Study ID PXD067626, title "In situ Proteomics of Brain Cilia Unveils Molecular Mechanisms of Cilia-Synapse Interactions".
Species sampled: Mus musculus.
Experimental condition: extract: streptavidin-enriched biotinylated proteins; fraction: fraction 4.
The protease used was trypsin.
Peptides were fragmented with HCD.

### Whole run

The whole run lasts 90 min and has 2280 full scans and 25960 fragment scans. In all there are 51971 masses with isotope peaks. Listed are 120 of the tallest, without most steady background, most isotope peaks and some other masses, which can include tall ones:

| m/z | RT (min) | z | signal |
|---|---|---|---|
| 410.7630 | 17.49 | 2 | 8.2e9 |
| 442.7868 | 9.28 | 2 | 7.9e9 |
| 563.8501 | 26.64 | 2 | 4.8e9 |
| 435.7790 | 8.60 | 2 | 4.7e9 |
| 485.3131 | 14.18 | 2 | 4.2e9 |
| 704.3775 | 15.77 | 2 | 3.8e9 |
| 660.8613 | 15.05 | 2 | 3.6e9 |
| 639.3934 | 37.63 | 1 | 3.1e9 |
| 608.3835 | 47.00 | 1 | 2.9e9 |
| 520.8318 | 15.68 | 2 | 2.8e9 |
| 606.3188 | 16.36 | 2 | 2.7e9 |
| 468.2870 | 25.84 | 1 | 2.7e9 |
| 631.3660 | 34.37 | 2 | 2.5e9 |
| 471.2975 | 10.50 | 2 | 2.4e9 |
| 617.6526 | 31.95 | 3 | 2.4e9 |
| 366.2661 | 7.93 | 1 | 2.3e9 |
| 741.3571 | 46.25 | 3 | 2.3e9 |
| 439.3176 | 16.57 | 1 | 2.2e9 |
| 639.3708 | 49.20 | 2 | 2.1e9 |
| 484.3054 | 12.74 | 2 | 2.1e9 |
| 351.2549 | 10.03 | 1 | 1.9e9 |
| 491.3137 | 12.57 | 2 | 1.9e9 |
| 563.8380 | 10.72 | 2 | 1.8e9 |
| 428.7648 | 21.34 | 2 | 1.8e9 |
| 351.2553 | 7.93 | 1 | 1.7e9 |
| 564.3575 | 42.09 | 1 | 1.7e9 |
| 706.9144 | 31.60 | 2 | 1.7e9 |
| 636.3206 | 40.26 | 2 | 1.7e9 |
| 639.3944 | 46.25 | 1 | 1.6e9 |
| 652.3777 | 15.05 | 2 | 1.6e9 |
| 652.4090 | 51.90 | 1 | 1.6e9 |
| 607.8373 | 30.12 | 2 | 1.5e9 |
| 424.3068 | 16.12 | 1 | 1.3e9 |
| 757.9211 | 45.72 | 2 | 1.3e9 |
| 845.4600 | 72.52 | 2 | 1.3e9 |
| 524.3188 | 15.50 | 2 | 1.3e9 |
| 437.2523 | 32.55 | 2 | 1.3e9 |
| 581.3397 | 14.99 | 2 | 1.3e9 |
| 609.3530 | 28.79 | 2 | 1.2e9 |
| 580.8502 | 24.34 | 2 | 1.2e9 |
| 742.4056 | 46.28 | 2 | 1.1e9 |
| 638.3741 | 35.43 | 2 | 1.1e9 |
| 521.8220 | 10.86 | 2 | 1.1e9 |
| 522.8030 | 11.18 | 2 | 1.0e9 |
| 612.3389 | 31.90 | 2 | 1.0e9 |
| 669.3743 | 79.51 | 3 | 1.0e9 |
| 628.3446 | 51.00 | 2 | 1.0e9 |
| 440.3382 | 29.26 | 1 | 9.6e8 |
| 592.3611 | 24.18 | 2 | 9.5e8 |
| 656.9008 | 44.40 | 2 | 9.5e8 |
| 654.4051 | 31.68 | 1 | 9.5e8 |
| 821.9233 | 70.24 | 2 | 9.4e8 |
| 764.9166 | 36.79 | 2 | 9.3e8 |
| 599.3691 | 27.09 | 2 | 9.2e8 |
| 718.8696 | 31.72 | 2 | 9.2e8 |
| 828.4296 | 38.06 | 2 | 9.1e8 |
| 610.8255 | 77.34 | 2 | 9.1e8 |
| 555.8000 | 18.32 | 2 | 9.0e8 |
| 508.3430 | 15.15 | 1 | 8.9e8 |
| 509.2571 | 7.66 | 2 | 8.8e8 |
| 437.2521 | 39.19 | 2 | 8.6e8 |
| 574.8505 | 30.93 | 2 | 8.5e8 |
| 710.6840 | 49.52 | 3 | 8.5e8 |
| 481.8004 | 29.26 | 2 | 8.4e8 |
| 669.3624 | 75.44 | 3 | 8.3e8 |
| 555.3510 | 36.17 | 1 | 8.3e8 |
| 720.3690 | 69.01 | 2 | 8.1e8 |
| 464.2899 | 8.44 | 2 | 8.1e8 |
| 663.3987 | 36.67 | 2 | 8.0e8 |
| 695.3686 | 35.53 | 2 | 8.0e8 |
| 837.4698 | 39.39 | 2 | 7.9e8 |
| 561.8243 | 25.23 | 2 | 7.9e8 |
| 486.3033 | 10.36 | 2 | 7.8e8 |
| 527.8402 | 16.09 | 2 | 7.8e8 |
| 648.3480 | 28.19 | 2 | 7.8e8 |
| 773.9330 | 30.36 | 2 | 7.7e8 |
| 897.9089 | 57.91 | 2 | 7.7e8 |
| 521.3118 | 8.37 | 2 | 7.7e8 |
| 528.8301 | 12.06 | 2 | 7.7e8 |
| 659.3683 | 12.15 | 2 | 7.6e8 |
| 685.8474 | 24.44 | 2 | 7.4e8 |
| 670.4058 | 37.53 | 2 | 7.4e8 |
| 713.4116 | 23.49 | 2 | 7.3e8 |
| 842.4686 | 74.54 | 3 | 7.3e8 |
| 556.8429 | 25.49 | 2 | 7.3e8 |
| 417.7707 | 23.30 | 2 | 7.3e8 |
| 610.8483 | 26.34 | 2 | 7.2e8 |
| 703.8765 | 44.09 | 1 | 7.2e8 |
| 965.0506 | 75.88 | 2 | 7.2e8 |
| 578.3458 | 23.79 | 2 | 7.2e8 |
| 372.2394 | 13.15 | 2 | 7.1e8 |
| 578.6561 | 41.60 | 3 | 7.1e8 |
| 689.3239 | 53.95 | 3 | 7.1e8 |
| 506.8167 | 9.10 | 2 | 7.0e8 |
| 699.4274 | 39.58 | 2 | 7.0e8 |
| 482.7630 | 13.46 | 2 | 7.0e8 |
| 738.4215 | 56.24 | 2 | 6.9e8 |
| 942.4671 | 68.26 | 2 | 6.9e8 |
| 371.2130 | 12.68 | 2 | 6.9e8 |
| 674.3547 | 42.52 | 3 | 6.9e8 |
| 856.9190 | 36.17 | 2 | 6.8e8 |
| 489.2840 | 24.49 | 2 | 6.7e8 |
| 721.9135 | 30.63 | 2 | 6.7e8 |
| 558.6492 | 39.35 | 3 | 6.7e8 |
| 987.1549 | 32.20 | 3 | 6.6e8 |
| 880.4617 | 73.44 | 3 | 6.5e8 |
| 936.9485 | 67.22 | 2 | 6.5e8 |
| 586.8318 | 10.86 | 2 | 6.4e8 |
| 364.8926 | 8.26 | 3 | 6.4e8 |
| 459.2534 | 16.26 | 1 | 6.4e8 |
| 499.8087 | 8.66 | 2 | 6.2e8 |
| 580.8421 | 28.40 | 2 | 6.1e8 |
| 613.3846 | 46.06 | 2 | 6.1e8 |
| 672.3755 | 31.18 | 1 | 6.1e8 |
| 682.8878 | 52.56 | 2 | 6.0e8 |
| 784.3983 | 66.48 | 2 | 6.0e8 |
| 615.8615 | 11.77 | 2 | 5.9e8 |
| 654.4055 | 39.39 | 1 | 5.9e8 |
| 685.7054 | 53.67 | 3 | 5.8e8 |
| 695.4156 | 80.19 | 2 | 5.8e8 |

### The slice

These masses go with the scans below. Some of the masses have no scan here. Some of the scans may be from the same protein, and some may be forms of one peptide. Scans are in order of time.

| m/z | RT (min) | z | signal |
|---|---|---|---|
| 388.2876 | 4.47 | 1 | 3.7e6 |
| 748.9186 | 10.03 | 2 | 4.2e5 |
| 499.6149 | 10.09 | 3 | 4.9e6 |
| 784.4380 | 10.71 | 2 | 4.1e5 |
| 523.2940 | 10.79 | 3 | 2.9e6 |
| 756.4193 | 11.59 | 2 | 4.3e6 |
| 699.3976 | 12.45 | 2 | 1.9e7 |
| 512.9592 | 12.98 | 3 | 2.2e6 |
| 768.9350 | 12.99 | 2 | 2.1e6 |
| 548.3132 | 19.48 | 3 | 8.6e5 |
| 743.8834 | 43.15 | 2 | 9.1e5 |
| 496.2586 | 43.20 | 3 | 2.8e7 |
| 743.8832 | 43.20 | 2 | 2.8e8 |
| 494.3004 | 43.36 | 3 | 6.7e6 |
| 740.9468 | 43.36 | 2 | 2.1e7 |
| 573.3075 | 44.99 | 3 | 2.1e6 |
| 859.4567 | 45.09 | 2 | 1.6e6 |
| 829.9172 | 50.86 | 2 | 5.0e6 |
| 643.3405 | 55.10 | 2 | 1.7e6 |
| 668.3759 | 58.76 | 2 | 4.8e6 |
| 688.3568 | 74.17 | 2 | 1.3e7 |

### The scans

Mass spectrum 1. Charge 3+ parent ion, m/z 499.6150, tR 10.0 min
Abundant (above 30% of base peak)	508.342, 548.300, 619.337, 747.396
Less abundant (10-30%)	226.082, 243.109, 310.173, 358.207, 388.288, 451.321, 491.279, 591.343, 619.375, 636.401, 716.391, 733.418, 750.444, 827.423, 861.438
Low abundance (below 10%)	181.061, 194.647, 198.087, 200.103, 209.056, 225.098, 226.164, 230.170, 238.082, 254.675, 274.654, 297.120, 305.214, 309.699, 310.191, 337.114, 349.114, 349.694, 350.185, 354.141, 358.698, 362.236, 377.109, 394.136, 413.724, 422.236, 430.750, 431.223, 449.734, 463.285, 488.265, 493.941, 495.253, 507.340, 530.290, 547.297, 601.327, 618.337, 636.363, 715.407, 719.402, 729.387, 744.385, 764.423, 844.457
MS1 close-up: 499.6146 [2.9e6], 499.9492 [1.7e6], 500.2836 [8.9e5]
Assignment: [TMTpro]-GEGAQNQGK[TMTpro] (99%)
Source protein: Ribosome-binding protein 1 (Rrbp1, Q99PL5)
Ions assigned: y2 (508.342), b3 (548.300), b4 (619.337), b5 (747.396), y1 (451.321), a4 (591.343), b2 (491.279), y4 (750.444), b6 (861.438), internal QN (243.109), y3 (636.401), y3-NH3 (619.375), y4-NH3 (733.418), b4-H2O (601.327), b3-H2O (530.290), cleaved tag (305.214), a5 (719.402), b1 (362.236), p-NH3+++ (493.941), internal AQ (200.103), y2++ (254.675), y3-NH3++ (310.191), y1++ (226.164), b5-H2O (729.387), a2 (463.285)

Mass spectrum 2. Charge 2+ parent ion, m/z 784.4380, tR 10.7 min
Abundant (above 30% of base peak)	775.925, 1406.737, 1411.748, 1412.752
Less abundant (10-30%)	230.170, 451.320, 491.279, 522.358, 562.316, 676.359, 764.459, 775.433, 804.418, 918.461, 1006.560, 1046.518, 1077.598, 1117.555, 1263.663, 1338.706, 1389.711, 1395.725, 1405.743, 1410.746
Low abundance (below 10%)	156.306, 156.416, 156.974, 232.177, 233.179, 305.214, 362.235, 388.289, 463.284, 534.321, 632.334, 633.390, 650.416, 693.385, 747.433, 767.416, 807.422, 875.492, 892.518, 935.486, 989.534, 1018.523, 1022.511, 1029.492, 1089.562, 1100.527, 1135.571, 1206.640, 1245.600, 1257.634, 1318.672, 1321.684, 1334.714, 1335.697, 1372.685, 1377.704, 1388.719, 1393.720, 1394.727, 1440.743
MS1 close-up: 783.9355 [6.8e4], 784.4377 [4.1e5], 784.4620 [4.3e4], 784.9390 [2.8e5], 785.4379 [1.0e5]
Assignment: [TMTpro]-GEANQNQAK[TMTpro] (99%)
Source protein: Ribosome-binding protein 1 (Rrbp1, Q99PL5)
Ions assigned: p-NH3++ (775.925), y1 (451.320), b8 (1117.555), b7 (1046.518), y2 (522.358), y4 (764.459), b6 (918.461), b5 (804.418), b2 (491.279), b4 (676.359), y6 (1006.560), p-H2O++ (775.433), y7 (1077.598), b3 (562.316), y3 (650.416), y5 (892.518), cleaved tag (305.214), b1 (362.235), y8 (1206.640), a7 (1018.523), a2 (463.284), b8-NH3 (1100.527), y5-NH3 (875.492), y3-NH3 (633.390), y6-NH3 (989.534), a8 (1089.562), b7-NH3 (1029.492), a3 (534.321), y4-NH3 (747.433)

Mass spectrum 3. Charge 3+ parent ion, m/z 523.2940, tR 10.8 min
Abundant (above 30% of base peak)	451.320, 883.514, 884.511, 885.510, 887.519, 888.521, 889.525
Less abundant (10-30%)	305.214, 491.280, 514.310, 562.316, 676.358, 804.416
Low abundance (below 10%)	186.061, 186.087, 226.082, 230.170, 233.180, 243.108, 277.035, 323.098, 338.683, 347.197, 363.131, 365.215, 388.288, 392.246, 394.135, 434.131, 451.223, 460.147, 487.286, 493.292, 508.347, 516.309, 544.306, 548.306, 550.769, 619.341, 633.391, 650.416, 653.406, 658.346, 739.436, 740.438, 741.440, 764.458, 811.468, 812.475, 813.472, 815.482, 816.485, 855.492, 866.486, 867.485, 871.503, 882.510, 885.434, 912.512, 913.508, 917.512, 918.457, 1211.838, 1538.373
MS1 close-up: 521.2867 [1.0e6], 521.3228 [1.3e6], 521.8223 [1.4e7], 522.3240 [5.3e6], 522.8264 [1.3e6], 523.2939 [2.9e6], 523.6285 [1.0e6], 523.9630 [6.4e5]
Same neutral mass as scan 2, in a different charge state and at about the same time. Shared peaks include that scan's b2, b3, b4, b5, b6, y1, y3 and y4.
Assignment: [TMTpro]-GEANQNQAK[TMTpro] (99%)
Source protein: Ribosome-binding protein 1 (Rrbp1, Q99PL5)
Ions assigned: y1 (451.320), b3 (562.316), b4 (676.358), b2 (491.280), b5 (804.416), cleaved tag (305.214), b3-H2O (544.306), y3 (650.416), y4 (764.458), y3-NH3 (633.391), b6 (918.457), b4-H2O (658.346)

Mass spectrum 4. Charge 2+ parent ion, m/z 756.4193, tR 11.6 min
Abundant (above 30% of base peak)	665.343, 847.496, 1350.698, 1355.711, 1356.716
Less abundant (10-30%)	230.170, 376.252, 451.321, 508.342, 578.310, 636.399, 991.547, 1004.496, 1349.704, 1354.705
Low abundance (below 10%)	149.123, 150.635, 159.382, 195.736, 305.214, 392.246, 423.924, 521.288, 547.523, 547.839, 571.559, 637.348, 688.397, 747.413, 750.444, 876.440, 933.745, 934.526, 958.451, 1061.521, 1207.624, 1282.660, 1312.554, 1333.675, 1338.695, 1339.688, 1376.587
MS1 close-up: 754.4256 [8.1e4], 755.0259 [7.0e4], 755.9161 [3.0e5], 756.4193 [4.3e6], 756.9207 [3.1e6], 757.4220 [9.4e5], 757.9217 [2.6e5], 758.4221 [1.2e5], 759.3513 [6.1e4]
Assignment: [TMTpro]-SEGSPNQGK[TMTpro] (99%)
Source protein: Ribosome-binding protein 1 (Rrbp1, Q99PL5)
Ions assigned: y5 (847.496), b4 (665.343), y2 (508.342), y1 (451.321), y7 (991.547), b7 (1004.496), b3 (578.310), y3 (636.399), cleaved tag (305.214), p-H2O++ (747.413), b8 (1061.521), a4 (637.348), b6 (876.440), b1 (392.246), b2 (521.288), y6 (934.526), y4 (750.444)

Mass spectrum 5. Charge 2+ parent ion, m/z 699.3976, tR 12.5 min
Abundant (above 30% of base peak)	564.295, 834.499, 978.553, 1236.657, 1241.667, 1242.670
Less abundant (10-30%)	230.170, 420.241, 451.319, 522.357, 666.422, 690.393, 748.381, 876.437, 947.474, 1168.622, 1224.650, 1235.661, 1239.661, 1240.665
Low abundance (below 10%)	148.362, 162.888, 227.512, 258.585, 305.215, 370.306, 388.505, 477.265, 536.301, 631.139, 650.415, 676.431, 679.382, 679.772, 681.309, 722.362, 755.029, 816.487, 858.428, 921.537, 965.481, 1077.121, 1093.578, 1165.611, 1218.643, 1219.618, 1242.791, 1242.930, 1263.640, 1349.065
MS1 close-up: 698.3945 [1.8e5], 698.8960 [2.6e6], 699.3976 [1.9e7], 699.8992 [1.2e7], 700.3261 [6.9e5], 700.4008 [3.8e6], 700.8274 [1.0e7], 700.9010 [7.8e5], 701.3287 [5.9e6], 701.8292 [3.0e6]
Assignment: [TMTpro]-DGSPSQAK[TMTpro] (99%)
Source protein: Ribosome-binding protein 1 (Rrbp1, Q99PL5)
Ions assigned: y5 (834.499), y7 (978.553), b3 (564.295), b1 (420.241), y1 (451.319), b7 (947.474), y2 (522.357), b6 (876.437), b5 (748.381), p-H2O++ (690.393), b2 (477.265), a3 (536.301), cleaved tag (305.215), b6-H2O (858.428), y3 (650.415), y6 (921.537), y5-H2O (816.487)

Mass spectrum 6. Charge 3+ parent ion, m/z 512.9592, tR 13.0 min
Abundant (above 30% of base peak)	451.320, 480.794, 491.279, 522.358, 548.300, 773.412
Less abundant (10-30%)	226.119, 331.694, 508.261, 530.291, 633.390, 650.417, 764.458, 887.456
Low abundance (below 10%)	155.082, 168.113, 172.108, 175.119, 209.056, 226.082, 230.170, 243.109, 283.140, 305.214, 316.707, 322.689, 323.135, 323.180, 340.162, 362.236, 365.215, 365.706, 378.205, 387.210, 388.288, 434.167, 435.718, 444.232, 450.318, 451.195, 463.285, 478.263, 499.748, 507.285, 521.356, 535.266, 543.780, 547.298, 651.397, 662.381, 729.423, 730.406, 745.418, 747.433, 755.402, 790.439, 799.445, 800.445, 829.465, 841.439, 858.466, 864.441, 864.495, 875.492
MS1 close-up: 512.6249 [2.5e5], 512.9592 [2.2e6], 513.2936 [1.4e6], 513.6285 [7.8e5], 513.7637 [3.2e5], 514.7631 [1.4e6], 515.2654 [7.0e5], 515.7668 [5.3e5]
Assignment: [TMTpro]-GEGPQNQAK[TMTpro] (99%)
Source protein: Ribosome-binding protein 1 (Rrbp1, Q99PL5)
Ions assigned: b3 (548.300), y1 (451.320), y2 (522.358), b5 (773.412), b2 (491.279), b3-H2O (530.291), internal PQ (226.119), y4 (764.458), y3 (650.417), b6 (887.456), y3-NH3 (633.390), internal QN (243.109), b1 (362.236), y4-NH3 (747.433), a5 (745.418), cleaved tag (305.214), internal GP (155.082), internal GPQ (283.140), internal PQN (340.162), a2 (463.285), b5-H2O (755.402), y5-NH3 (875.492), p-NH3+++ (507.285)

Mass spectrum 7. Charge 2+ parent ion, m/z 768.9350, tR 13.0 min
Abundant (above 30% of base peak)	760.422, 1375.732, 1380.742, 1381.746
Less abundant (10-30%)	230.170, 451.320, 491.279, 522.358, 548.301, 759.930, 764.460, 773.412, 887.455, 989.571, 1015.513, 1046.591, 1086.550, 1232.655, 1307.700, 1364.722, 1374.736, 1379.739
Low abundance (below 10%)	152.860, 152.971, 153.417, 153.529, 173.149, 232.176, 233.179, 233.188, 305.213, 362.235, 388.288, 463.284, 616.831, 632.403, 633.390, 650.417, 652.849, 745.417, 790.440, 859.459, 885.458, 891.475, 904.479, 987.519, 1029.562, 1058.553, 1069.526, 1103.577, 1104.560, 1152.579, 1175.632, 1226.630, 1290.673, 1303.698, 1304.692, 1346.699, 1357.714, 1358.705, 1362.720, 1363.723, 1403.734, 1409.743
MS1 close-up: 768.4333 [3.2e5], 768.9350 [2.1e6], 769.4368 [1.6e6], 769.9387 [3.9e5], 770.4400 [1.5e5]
Same neutral mass as scan 6, in a different charge state and at about the same time. Recurring here: that scan's b2, b3, b5, b6, y1, y2, y3 and y4.
Assignment: [TMTpro]-GEGPQNQAK[TMTpro] (99%)
Source protein: Ribosome-binding protein 1 (Rrbp1, Q99PL5)
Ions assigned: p-NH3++ (760.422), y7 (1046.591), y1 (451.320), b8 (1086.550), b2 (491.279), b7 (1015.513), y2 (522.358), b6 (887.455), y4 (764.460), y6 (989.571), p-H2O++ (759.930), b5 (773.412), b3 (548.301), y3 (650.417), b1 (362.235), y8 (1175.632), cleaved tag (305.213), a7 (987.519), a2 (463.284), a5 (745.417), y3-NH3 (633.390), y7-NH3 (1029.562), a8 (1058.553), a6 (859.459), b8-NH3 (1069.526), y3-H2O (632.403)

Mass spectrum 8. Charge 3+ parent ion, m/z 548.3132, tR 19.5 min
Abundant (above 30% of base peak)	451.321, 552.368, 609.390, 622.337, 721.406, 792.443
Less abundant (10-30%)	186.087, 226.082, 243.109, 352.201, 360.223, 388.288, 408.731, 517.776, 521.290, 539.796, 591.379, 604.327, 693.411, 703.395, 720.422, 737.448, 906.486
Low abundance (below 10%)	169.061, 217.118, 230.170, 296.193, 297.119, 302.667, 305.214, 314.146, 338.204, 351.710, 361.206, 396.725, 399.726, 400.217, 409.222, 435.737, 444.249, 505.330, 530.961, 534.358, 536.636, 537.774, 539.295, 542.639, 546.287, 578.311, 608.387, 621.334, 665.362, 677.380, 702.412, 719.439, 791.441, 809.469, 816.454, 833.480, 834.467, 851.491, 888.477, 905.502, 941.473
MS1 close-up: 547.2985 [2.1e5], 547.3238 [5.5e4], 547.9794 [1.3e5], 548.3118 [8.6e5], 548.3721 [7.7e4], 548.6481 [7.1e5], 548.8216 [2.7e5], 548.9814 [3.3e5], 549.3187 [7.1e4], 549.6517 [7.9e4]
Assignment: [TMTpro]-TDTVANQGTK[TMTpro] (99%)
Source protein: Ribosome-binding protein 1 (Rrbp1, Q99PL5)
Ions assigned: b4 (721.406), y3 (609.390), b3 (622.337), b5 (792.443), y1 (451.321), y2 (552.368), b6 (906.486), y3-H2O (591.379), b3-H2O (604.327), b2 (521.290), internal AN (186.087), a4 (693.411), y4-NH3 (720.422), internal NQ (243.109), y4-H2O++ (360.223), b4-H2O (703.395), y4 (737.448), y5 (851.491), p-NH3+++ (542.639), cleaved tag (305.214), b6-H2O (888.477), y4-H2O (719.439), y6-NH3 (905.502), y5-H2O (833.480), y3-H2O++ (296.193), internal ANQ (314.146), y5-NH3 (834.467), y2-H2O (534.358)

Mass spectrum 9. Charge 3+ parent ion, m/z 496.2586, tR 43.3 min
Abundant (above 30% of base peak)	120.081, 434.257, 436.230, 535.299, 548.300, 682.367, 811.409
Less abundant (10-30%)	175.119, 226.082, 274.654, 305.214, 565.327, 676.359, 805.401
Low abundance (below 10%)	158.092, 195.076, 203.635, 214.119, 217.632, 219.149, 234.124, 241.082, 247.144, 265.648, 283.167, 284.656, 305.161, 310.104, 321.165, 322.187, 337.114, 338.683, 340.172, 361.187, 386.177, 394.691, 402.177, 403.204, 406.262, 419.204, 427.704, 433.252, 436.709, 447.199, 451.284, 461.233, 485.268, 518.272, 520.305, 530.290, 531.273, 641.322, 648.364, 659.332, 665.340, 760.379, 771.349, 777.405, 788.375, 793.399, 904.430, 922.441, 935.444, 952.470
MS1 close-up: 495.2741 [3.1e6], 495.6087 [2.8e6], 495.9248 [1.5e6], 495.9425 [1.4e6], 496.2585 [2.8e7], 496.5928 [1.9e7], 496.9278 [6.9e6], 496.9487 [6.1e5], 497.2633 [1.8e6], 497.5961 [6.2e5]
Assignment: [TMTpro]-ENQEFVNFR (99%)
Source protein: Protein NipSnap homolog 2 (Nipsnap2, O55126)
Ions assigned: y5 (682.367), y4 (535.299), F immonium (120.081), b1 (434.257), y3 (436.230), y6 (811.409), b2 (548.300), b3 (676.359), b4 (805.401), cleaved tag (305.214), y1 (175.119), b4-NH3 (788.375), y2 (322.187), y3-NH3 (419.204), internal FV-CO (219.149), y6-H2O (793.399), b3-NH3 (659.332), a3 (648.364), a1 (406.262), y2-NH3 (305.161), b2-NH3 (531.273), y1-NH3 (158.092), b5 (952.470), y7-H2O++ (461.233), a2 (520.305), internal FVN (361.187), y5-NH3 (665.340), internal FV (247.144), a4 (777.405), b2-H2O (530.290), y4-NH3 (518.272), y7-NH3 (922.441), b5-NH3 (935.444), internal VN (214.119)

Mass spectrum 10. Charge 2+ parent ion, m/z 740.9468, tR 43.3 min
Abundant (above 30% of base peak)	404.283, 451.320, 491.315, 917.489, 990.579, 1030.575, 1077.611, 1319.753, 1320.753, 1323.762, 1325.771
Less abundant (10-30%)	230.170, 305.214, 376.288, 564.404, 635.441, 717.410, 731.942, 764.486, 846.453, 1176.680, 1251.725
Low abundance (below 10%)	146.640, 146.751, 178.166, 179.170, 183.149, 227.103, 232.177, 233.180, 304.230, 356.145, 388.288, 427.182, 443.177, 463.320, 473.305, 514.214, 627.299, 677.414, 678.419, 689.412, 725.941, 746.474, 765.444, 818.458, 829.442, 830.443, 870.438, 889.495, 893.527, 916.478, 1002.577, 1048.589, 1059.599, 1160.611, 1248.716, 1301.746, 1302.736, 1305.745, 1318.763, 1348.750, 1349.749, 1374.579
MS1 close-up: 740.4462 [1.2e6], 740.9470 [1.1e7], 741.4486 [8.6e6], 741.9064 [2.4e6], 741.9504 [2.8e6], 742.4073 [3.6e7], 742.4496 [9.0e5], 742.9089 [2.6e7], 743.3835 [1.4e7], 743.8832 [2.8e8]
Assignment: [TMTpro]-VSPEEAIK[TMTpro] (99%)
Source protein: Eukaryotic translation initiation factor 2 subunit 1 (Eif2s1, Q6ZWX6)
Ions assigned: y7 (1077.611), b1 (404.283), y6 (990.579), y1 (451.320), b2 (491.315), b7 (1030.575), b6 (917.489), b5 (846.453), y3 (635.441), a1 (376.288), y2 (564.404), cleaved tag (305.214), b4 (717.410), y4 (764.486), p-H2O++ (731.942), y5 (893.527), internal PEEA (427.182), a2 (463.320), a7 (1002.577), a6 (889.495), a5 (818.458), y7-H2O (1059.599), b2-H2O (473.305), internal PEE (356.145), a4 (689.412), internal PE (227.103), y4-H2O (746.474), internal SPEE (443.177)

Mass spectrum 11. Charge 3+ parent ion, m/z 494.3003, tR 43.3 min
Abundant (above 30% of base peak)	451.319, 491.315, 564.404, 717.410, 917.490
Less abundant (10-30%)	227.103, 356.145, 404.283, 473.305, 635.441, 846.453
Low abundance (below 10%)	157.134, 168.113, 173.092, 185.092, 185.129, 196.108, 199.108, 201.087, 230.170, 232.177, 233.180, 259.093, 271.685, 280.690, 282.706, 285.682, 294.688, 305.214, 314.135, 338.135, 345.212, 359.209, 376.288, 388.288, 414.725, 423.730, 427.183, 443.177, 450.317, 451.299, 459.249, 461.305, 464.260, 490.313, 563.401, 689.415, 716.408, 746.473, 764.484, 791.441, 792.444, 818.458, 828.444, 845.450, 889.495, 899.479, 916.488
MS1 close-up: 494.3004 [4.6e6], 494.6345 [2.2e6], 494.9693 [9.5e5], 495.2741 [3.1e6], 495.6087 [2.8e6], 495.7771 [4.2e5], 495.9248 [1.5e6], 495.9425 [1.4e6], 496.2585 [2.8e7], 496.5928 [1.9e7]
Same neutral mass as scan 10, at another charge and at about the same time. Recurring here: scan 10's b2, b4, b5, b6, y1, y2, y3 and y4.
Assignment: [TMTpro]-VSPEEAIK[TMTpro] (99%)
Source protein: Eukaryotic translation initiation factor 2 subunit 1 (Eif2s1, Q6ZWX6)
Ions assigned: y1 (451.319), b2 (491.315), b4 (717.410), y2 (564.404), b6 (917.490), b5 (846.453), b1 (404.283), b2-H2O (473.305), y3 (635.441), internal PEE (356.145), internal PE (227.103), internal AI-CO (157.134), y4 (764.484), y2++ (282.706), cleaved tag (305.214), internal PEE-H2O (338.135), internal PE-CO (199.108), a4 (689.415), a6 (889.495), a5 (818.458), a1 (376.288), internal SPEE (443.177), y4-H2O (746.473), internal EA (201.087), b6-H2O (899.479), internal EA-CO (173.092), internal PEEA (427.183), internal AI (185.129), internal EE (259.093), internal SPE (314.135), internal SP (185.092), b5-H2O (828.444)

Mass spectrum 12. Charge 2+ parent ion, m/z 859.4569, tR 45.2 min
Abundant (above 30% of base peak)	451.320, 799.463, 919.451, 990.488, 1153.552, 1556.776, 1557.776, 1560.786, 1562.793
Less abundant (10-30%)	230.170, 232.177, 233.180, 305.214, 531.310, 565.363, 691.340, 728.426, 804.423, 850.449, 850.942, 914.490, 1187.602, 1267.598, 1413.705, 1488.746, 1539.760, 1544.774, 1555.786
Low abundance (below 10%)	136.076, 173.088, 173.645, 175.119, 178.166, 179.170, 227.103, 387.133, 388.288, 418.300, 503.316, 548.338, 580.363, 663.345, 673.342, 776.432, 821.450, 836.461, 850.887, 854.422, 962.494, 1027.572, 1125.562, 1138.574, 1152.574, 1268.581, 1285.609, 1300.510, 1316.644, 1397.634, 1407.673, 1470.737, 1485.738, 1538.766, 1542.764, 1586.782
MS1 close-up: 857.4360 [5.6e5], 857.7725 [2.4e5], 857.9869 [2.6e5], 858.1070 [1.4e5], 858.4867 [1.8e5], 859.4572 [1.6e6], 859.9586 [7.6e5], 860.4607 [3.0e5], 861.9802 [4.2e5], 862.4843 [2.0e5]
Assignment: [TMTpro]-PEC[Carbamidomethyl]LDAYNK[TMTpro] (99%)
Source protein: Protein NipSnap homolog 2 (Nipsnap2, O55126)
Ions assigned: b5 (919.451), y4 (799.463), y1 (451.320), b6 (990.488), b7 (1153.552), cleaved tag (305.214), y2 (565.363), b8 (1267.598), y5 (914.490), y3 (728.426), p-NH3++ (850.942), b3 (691.340), b2 (531.310), y7 (1187.602), p-H2O++ (850.449), b4 (804.423), y6 (1027.572), a7 (1125.562), a3 (663.345), a4 (776.432), a2 (503.316), y2-NH3 (548.338), y8 (1316.644), Y immonium (136.076), a6 (962.494)

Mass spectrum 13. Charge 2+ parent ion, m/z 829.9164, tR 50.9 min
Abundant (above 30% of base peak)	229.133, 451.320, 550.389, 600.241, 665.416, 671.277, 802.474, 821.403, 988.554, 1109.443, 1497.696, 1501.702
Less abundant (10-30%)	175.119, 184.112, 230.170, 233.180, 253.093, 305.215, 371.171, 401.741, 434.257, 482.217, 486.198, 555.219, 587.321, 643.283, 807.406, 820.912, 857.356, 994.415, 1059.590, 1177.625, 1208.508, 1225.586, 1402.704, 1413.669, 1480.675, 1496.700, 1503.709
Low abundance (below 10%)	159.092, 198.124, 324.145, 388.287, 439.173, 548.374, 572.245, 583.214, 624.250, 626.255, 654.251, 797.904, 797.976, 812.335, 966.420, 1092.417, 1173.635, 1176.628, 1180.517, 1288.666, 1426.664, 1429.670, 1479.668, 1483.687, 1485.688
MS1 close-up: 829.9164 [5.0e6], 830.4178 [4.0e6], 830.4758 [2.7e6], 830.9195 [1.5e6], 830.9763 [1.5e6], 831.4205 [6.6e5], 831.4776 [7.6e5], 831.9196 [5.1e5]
Assignment: not identified

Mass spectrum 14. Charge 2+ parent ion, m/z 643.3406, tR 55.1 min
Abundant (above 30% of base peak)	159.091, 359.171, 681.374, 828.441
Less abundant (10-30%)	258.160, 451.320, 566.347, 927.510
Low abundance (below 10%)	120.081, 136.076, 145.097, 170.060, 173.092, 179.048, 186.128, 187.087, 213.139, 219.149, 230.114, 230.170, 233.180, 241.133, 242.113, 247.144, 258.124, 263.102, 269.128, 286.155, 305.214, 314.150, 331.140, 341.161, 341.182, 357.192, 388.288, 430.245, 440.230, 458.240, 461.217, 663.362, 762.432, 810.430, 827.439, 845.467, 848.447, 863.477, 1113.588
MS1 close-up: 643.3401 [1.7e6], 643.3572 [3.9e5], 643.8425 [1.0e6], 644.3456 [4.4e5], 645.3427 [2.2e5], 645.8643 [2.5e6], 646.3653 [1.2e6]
Assignment: TAWVFDDK[TMTpro] (99%)
Source protein: Eukaryotic translation initiation factor 2 subunit 1 (Eif2s1, Q6ZWX6)
Ions assigned: W immonium (159.091), y4 (828.441), b3 (359.171), y3 (681.374), y5 (927.510), y2 (566.347), internal WV-CO (258.160), y1 (451.320), internal WV (286.155), a2 (145.097), b4 (458.240), b2 (173.092), internal AW (258.124), F immonium (120.081), y4-H2O (810.430), a4 (430.245), cleaved tag (305.214), y6 (1113.588), internal VF-CO (219.149), y3-H2O (663.362), b3-H2O (341.161), internal VF (247.144), internal FD (263.102), internal AWV (357.192), b4-H2O (440.230)

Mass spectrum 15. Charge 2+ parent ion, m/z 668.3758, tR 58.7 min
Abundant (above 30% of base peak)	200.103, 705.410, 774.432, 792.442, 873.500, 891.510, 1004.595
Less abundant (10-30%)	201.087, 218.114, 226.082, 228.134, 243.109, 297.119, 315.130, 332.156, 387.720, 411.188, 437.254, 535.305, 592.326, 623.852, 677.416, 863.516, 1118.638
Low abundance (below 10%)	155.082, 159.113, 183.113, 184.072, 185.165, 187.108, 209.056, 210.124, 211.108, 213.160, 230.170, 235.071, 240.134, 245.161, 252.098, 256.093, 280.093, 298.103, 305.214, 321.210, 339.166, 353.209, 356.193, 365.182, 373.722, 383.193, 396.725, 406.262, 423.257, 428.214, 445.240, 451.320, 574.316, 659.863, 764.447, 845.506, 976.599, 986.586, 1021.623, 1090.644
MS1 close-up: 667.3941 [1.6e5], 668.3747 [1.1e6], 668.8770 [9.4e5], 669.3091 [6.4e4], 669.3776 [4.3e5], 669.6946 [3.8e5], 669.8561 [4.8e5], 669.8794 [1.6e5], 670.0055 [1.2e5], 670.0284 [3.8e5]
Assignment: [TMTpro]-TEGLSVLNQA (99%)
Source protein: Eukaryotic translation initiation factor 2 subunit 1 (Eif2s1, Q6ZWX6)
Ions assigned: b5 (792.442), b5-H2O (774.432), b6 (891.510), b6-H2O (873.500), b7 (1004.595), b4 (705.410), y2-H2O (200.103), internal NQ (243.109), b3 (592.326), b8 (1118.638), y2-NH3 (201.087), a6 (863.516), y2 (218.114), b2 (535.305), a4 (677.416), internal LN (228.134), y3 (332.156), y3-NH3 (315.130), b1 (406.262), internal LNQ (356.193), a5 (764.447), a7 (976.599), p-NH3++ (659.863), internal SV-CO (159.113), y4-NH3 (428.214), a8 (1090.644), internal VL-CO (185.165), internal SV (187.108), internal VL (213.160), b3-H2O (574.316), y4 (445.240), cleaved tag (305.214), b7-H2O (986.586)

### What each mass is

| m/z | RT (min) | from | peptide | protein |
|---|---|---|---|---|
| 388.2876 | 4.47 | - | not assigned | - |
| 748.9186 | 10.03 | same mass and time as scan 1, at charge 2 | [TMTpro]-GEGAQNQGK[TMTpro] | Rrbp1 |
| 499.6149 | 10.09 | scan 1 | [TMTpro]-GEGAQNQGK[TMTpro] | Rrbp1 |
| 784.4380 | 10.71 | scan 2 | [TMTpro]-GEANQNQAK[TMTpro] | Rrbp1 |
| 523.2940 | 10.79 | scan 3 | [TMTpro]-GEANQNQAK[TMTpro] | Rrbp1 |
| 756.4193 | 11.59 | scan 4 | [TMTpro]-SEGSPNQGK[TMTpro] | Rrbp1 |
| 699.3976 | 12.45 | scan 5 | [TMTpro]-DGSPSQAK[TMTpro] | Rrbp1 |
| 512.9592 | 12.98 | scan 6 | [TMTpro]-GEGPQNQAK[TMTpro] | Rrbp1 |
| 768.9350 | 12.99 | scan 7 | [TMTpro]-GEGPQNQAK[TMTpro] | Rrbp1 |
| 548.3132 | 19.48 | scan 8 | [TMTpro]-TDTVANQGTK[TMTpro] | Rrbp1 |
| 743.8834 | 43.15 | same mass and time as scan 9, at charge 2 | [TMTpro]-ENQEFVNFR | Nipsnap2 |
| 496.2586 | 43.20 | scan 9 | [TMTpro]-ENQEFVNFR | Nipsnap2 |
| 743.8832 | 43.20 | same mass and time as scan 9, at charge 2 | [TMTpro]-ENQEFVNFR | Nipsnap2 |
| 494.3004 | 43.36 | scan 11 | [TMTpro]-VSPEEAIK[TMTpro] | Eif2s1 |
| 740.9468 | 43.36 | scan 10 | [TMTpro]-VSPEEAIK[TMTpro] | Eif2s1 |
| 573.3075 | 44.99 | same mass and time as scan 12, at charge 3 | [TMTpro]-PEC[Carbamidomethyl]LDAYNK[TMTpro] | Nipsnap2 |
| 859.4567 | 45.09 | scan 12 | [TMTpro]-PEC[Carbamidomethyl]LDAYNK[TMTpro] | Nipsnap2 |
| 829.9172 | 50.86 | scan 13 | not assigned | - |
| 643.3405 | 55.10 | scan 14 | TAWVFDDK[TMTpro] | Eif2s1 |
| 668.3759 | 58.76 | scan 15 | [TMTpro]-TEGLSVLNQA | Eif2s1 |
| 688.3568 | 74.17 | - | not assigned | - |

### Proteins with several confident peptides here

- Scans 1, 2, 3, 4, 5, 6, 7 and 8: 6 peptides of Ribosome-binding protein 1 (Rrbp1, Q99PL5). These scans cover residues 211-219, 392-400, 663-671, 743-752, 763-771 and 784-791 of its 1605 residues.
- Scans 9 and 12: 2 peptides of Protein NipSnap homolog 2 (Nipsnap2, O55126). These scans cover residues 78-86 and 141-149 of its 281 residues.
- Scans 10, 11, 14 and 15: 3 peptides of Eukaryotic translation initiation factor 2 subunit 1 (Eif2s1, Q6ZWX6). These scans cover residues 90-97, 134-141 and 245-254 of its 315 residues.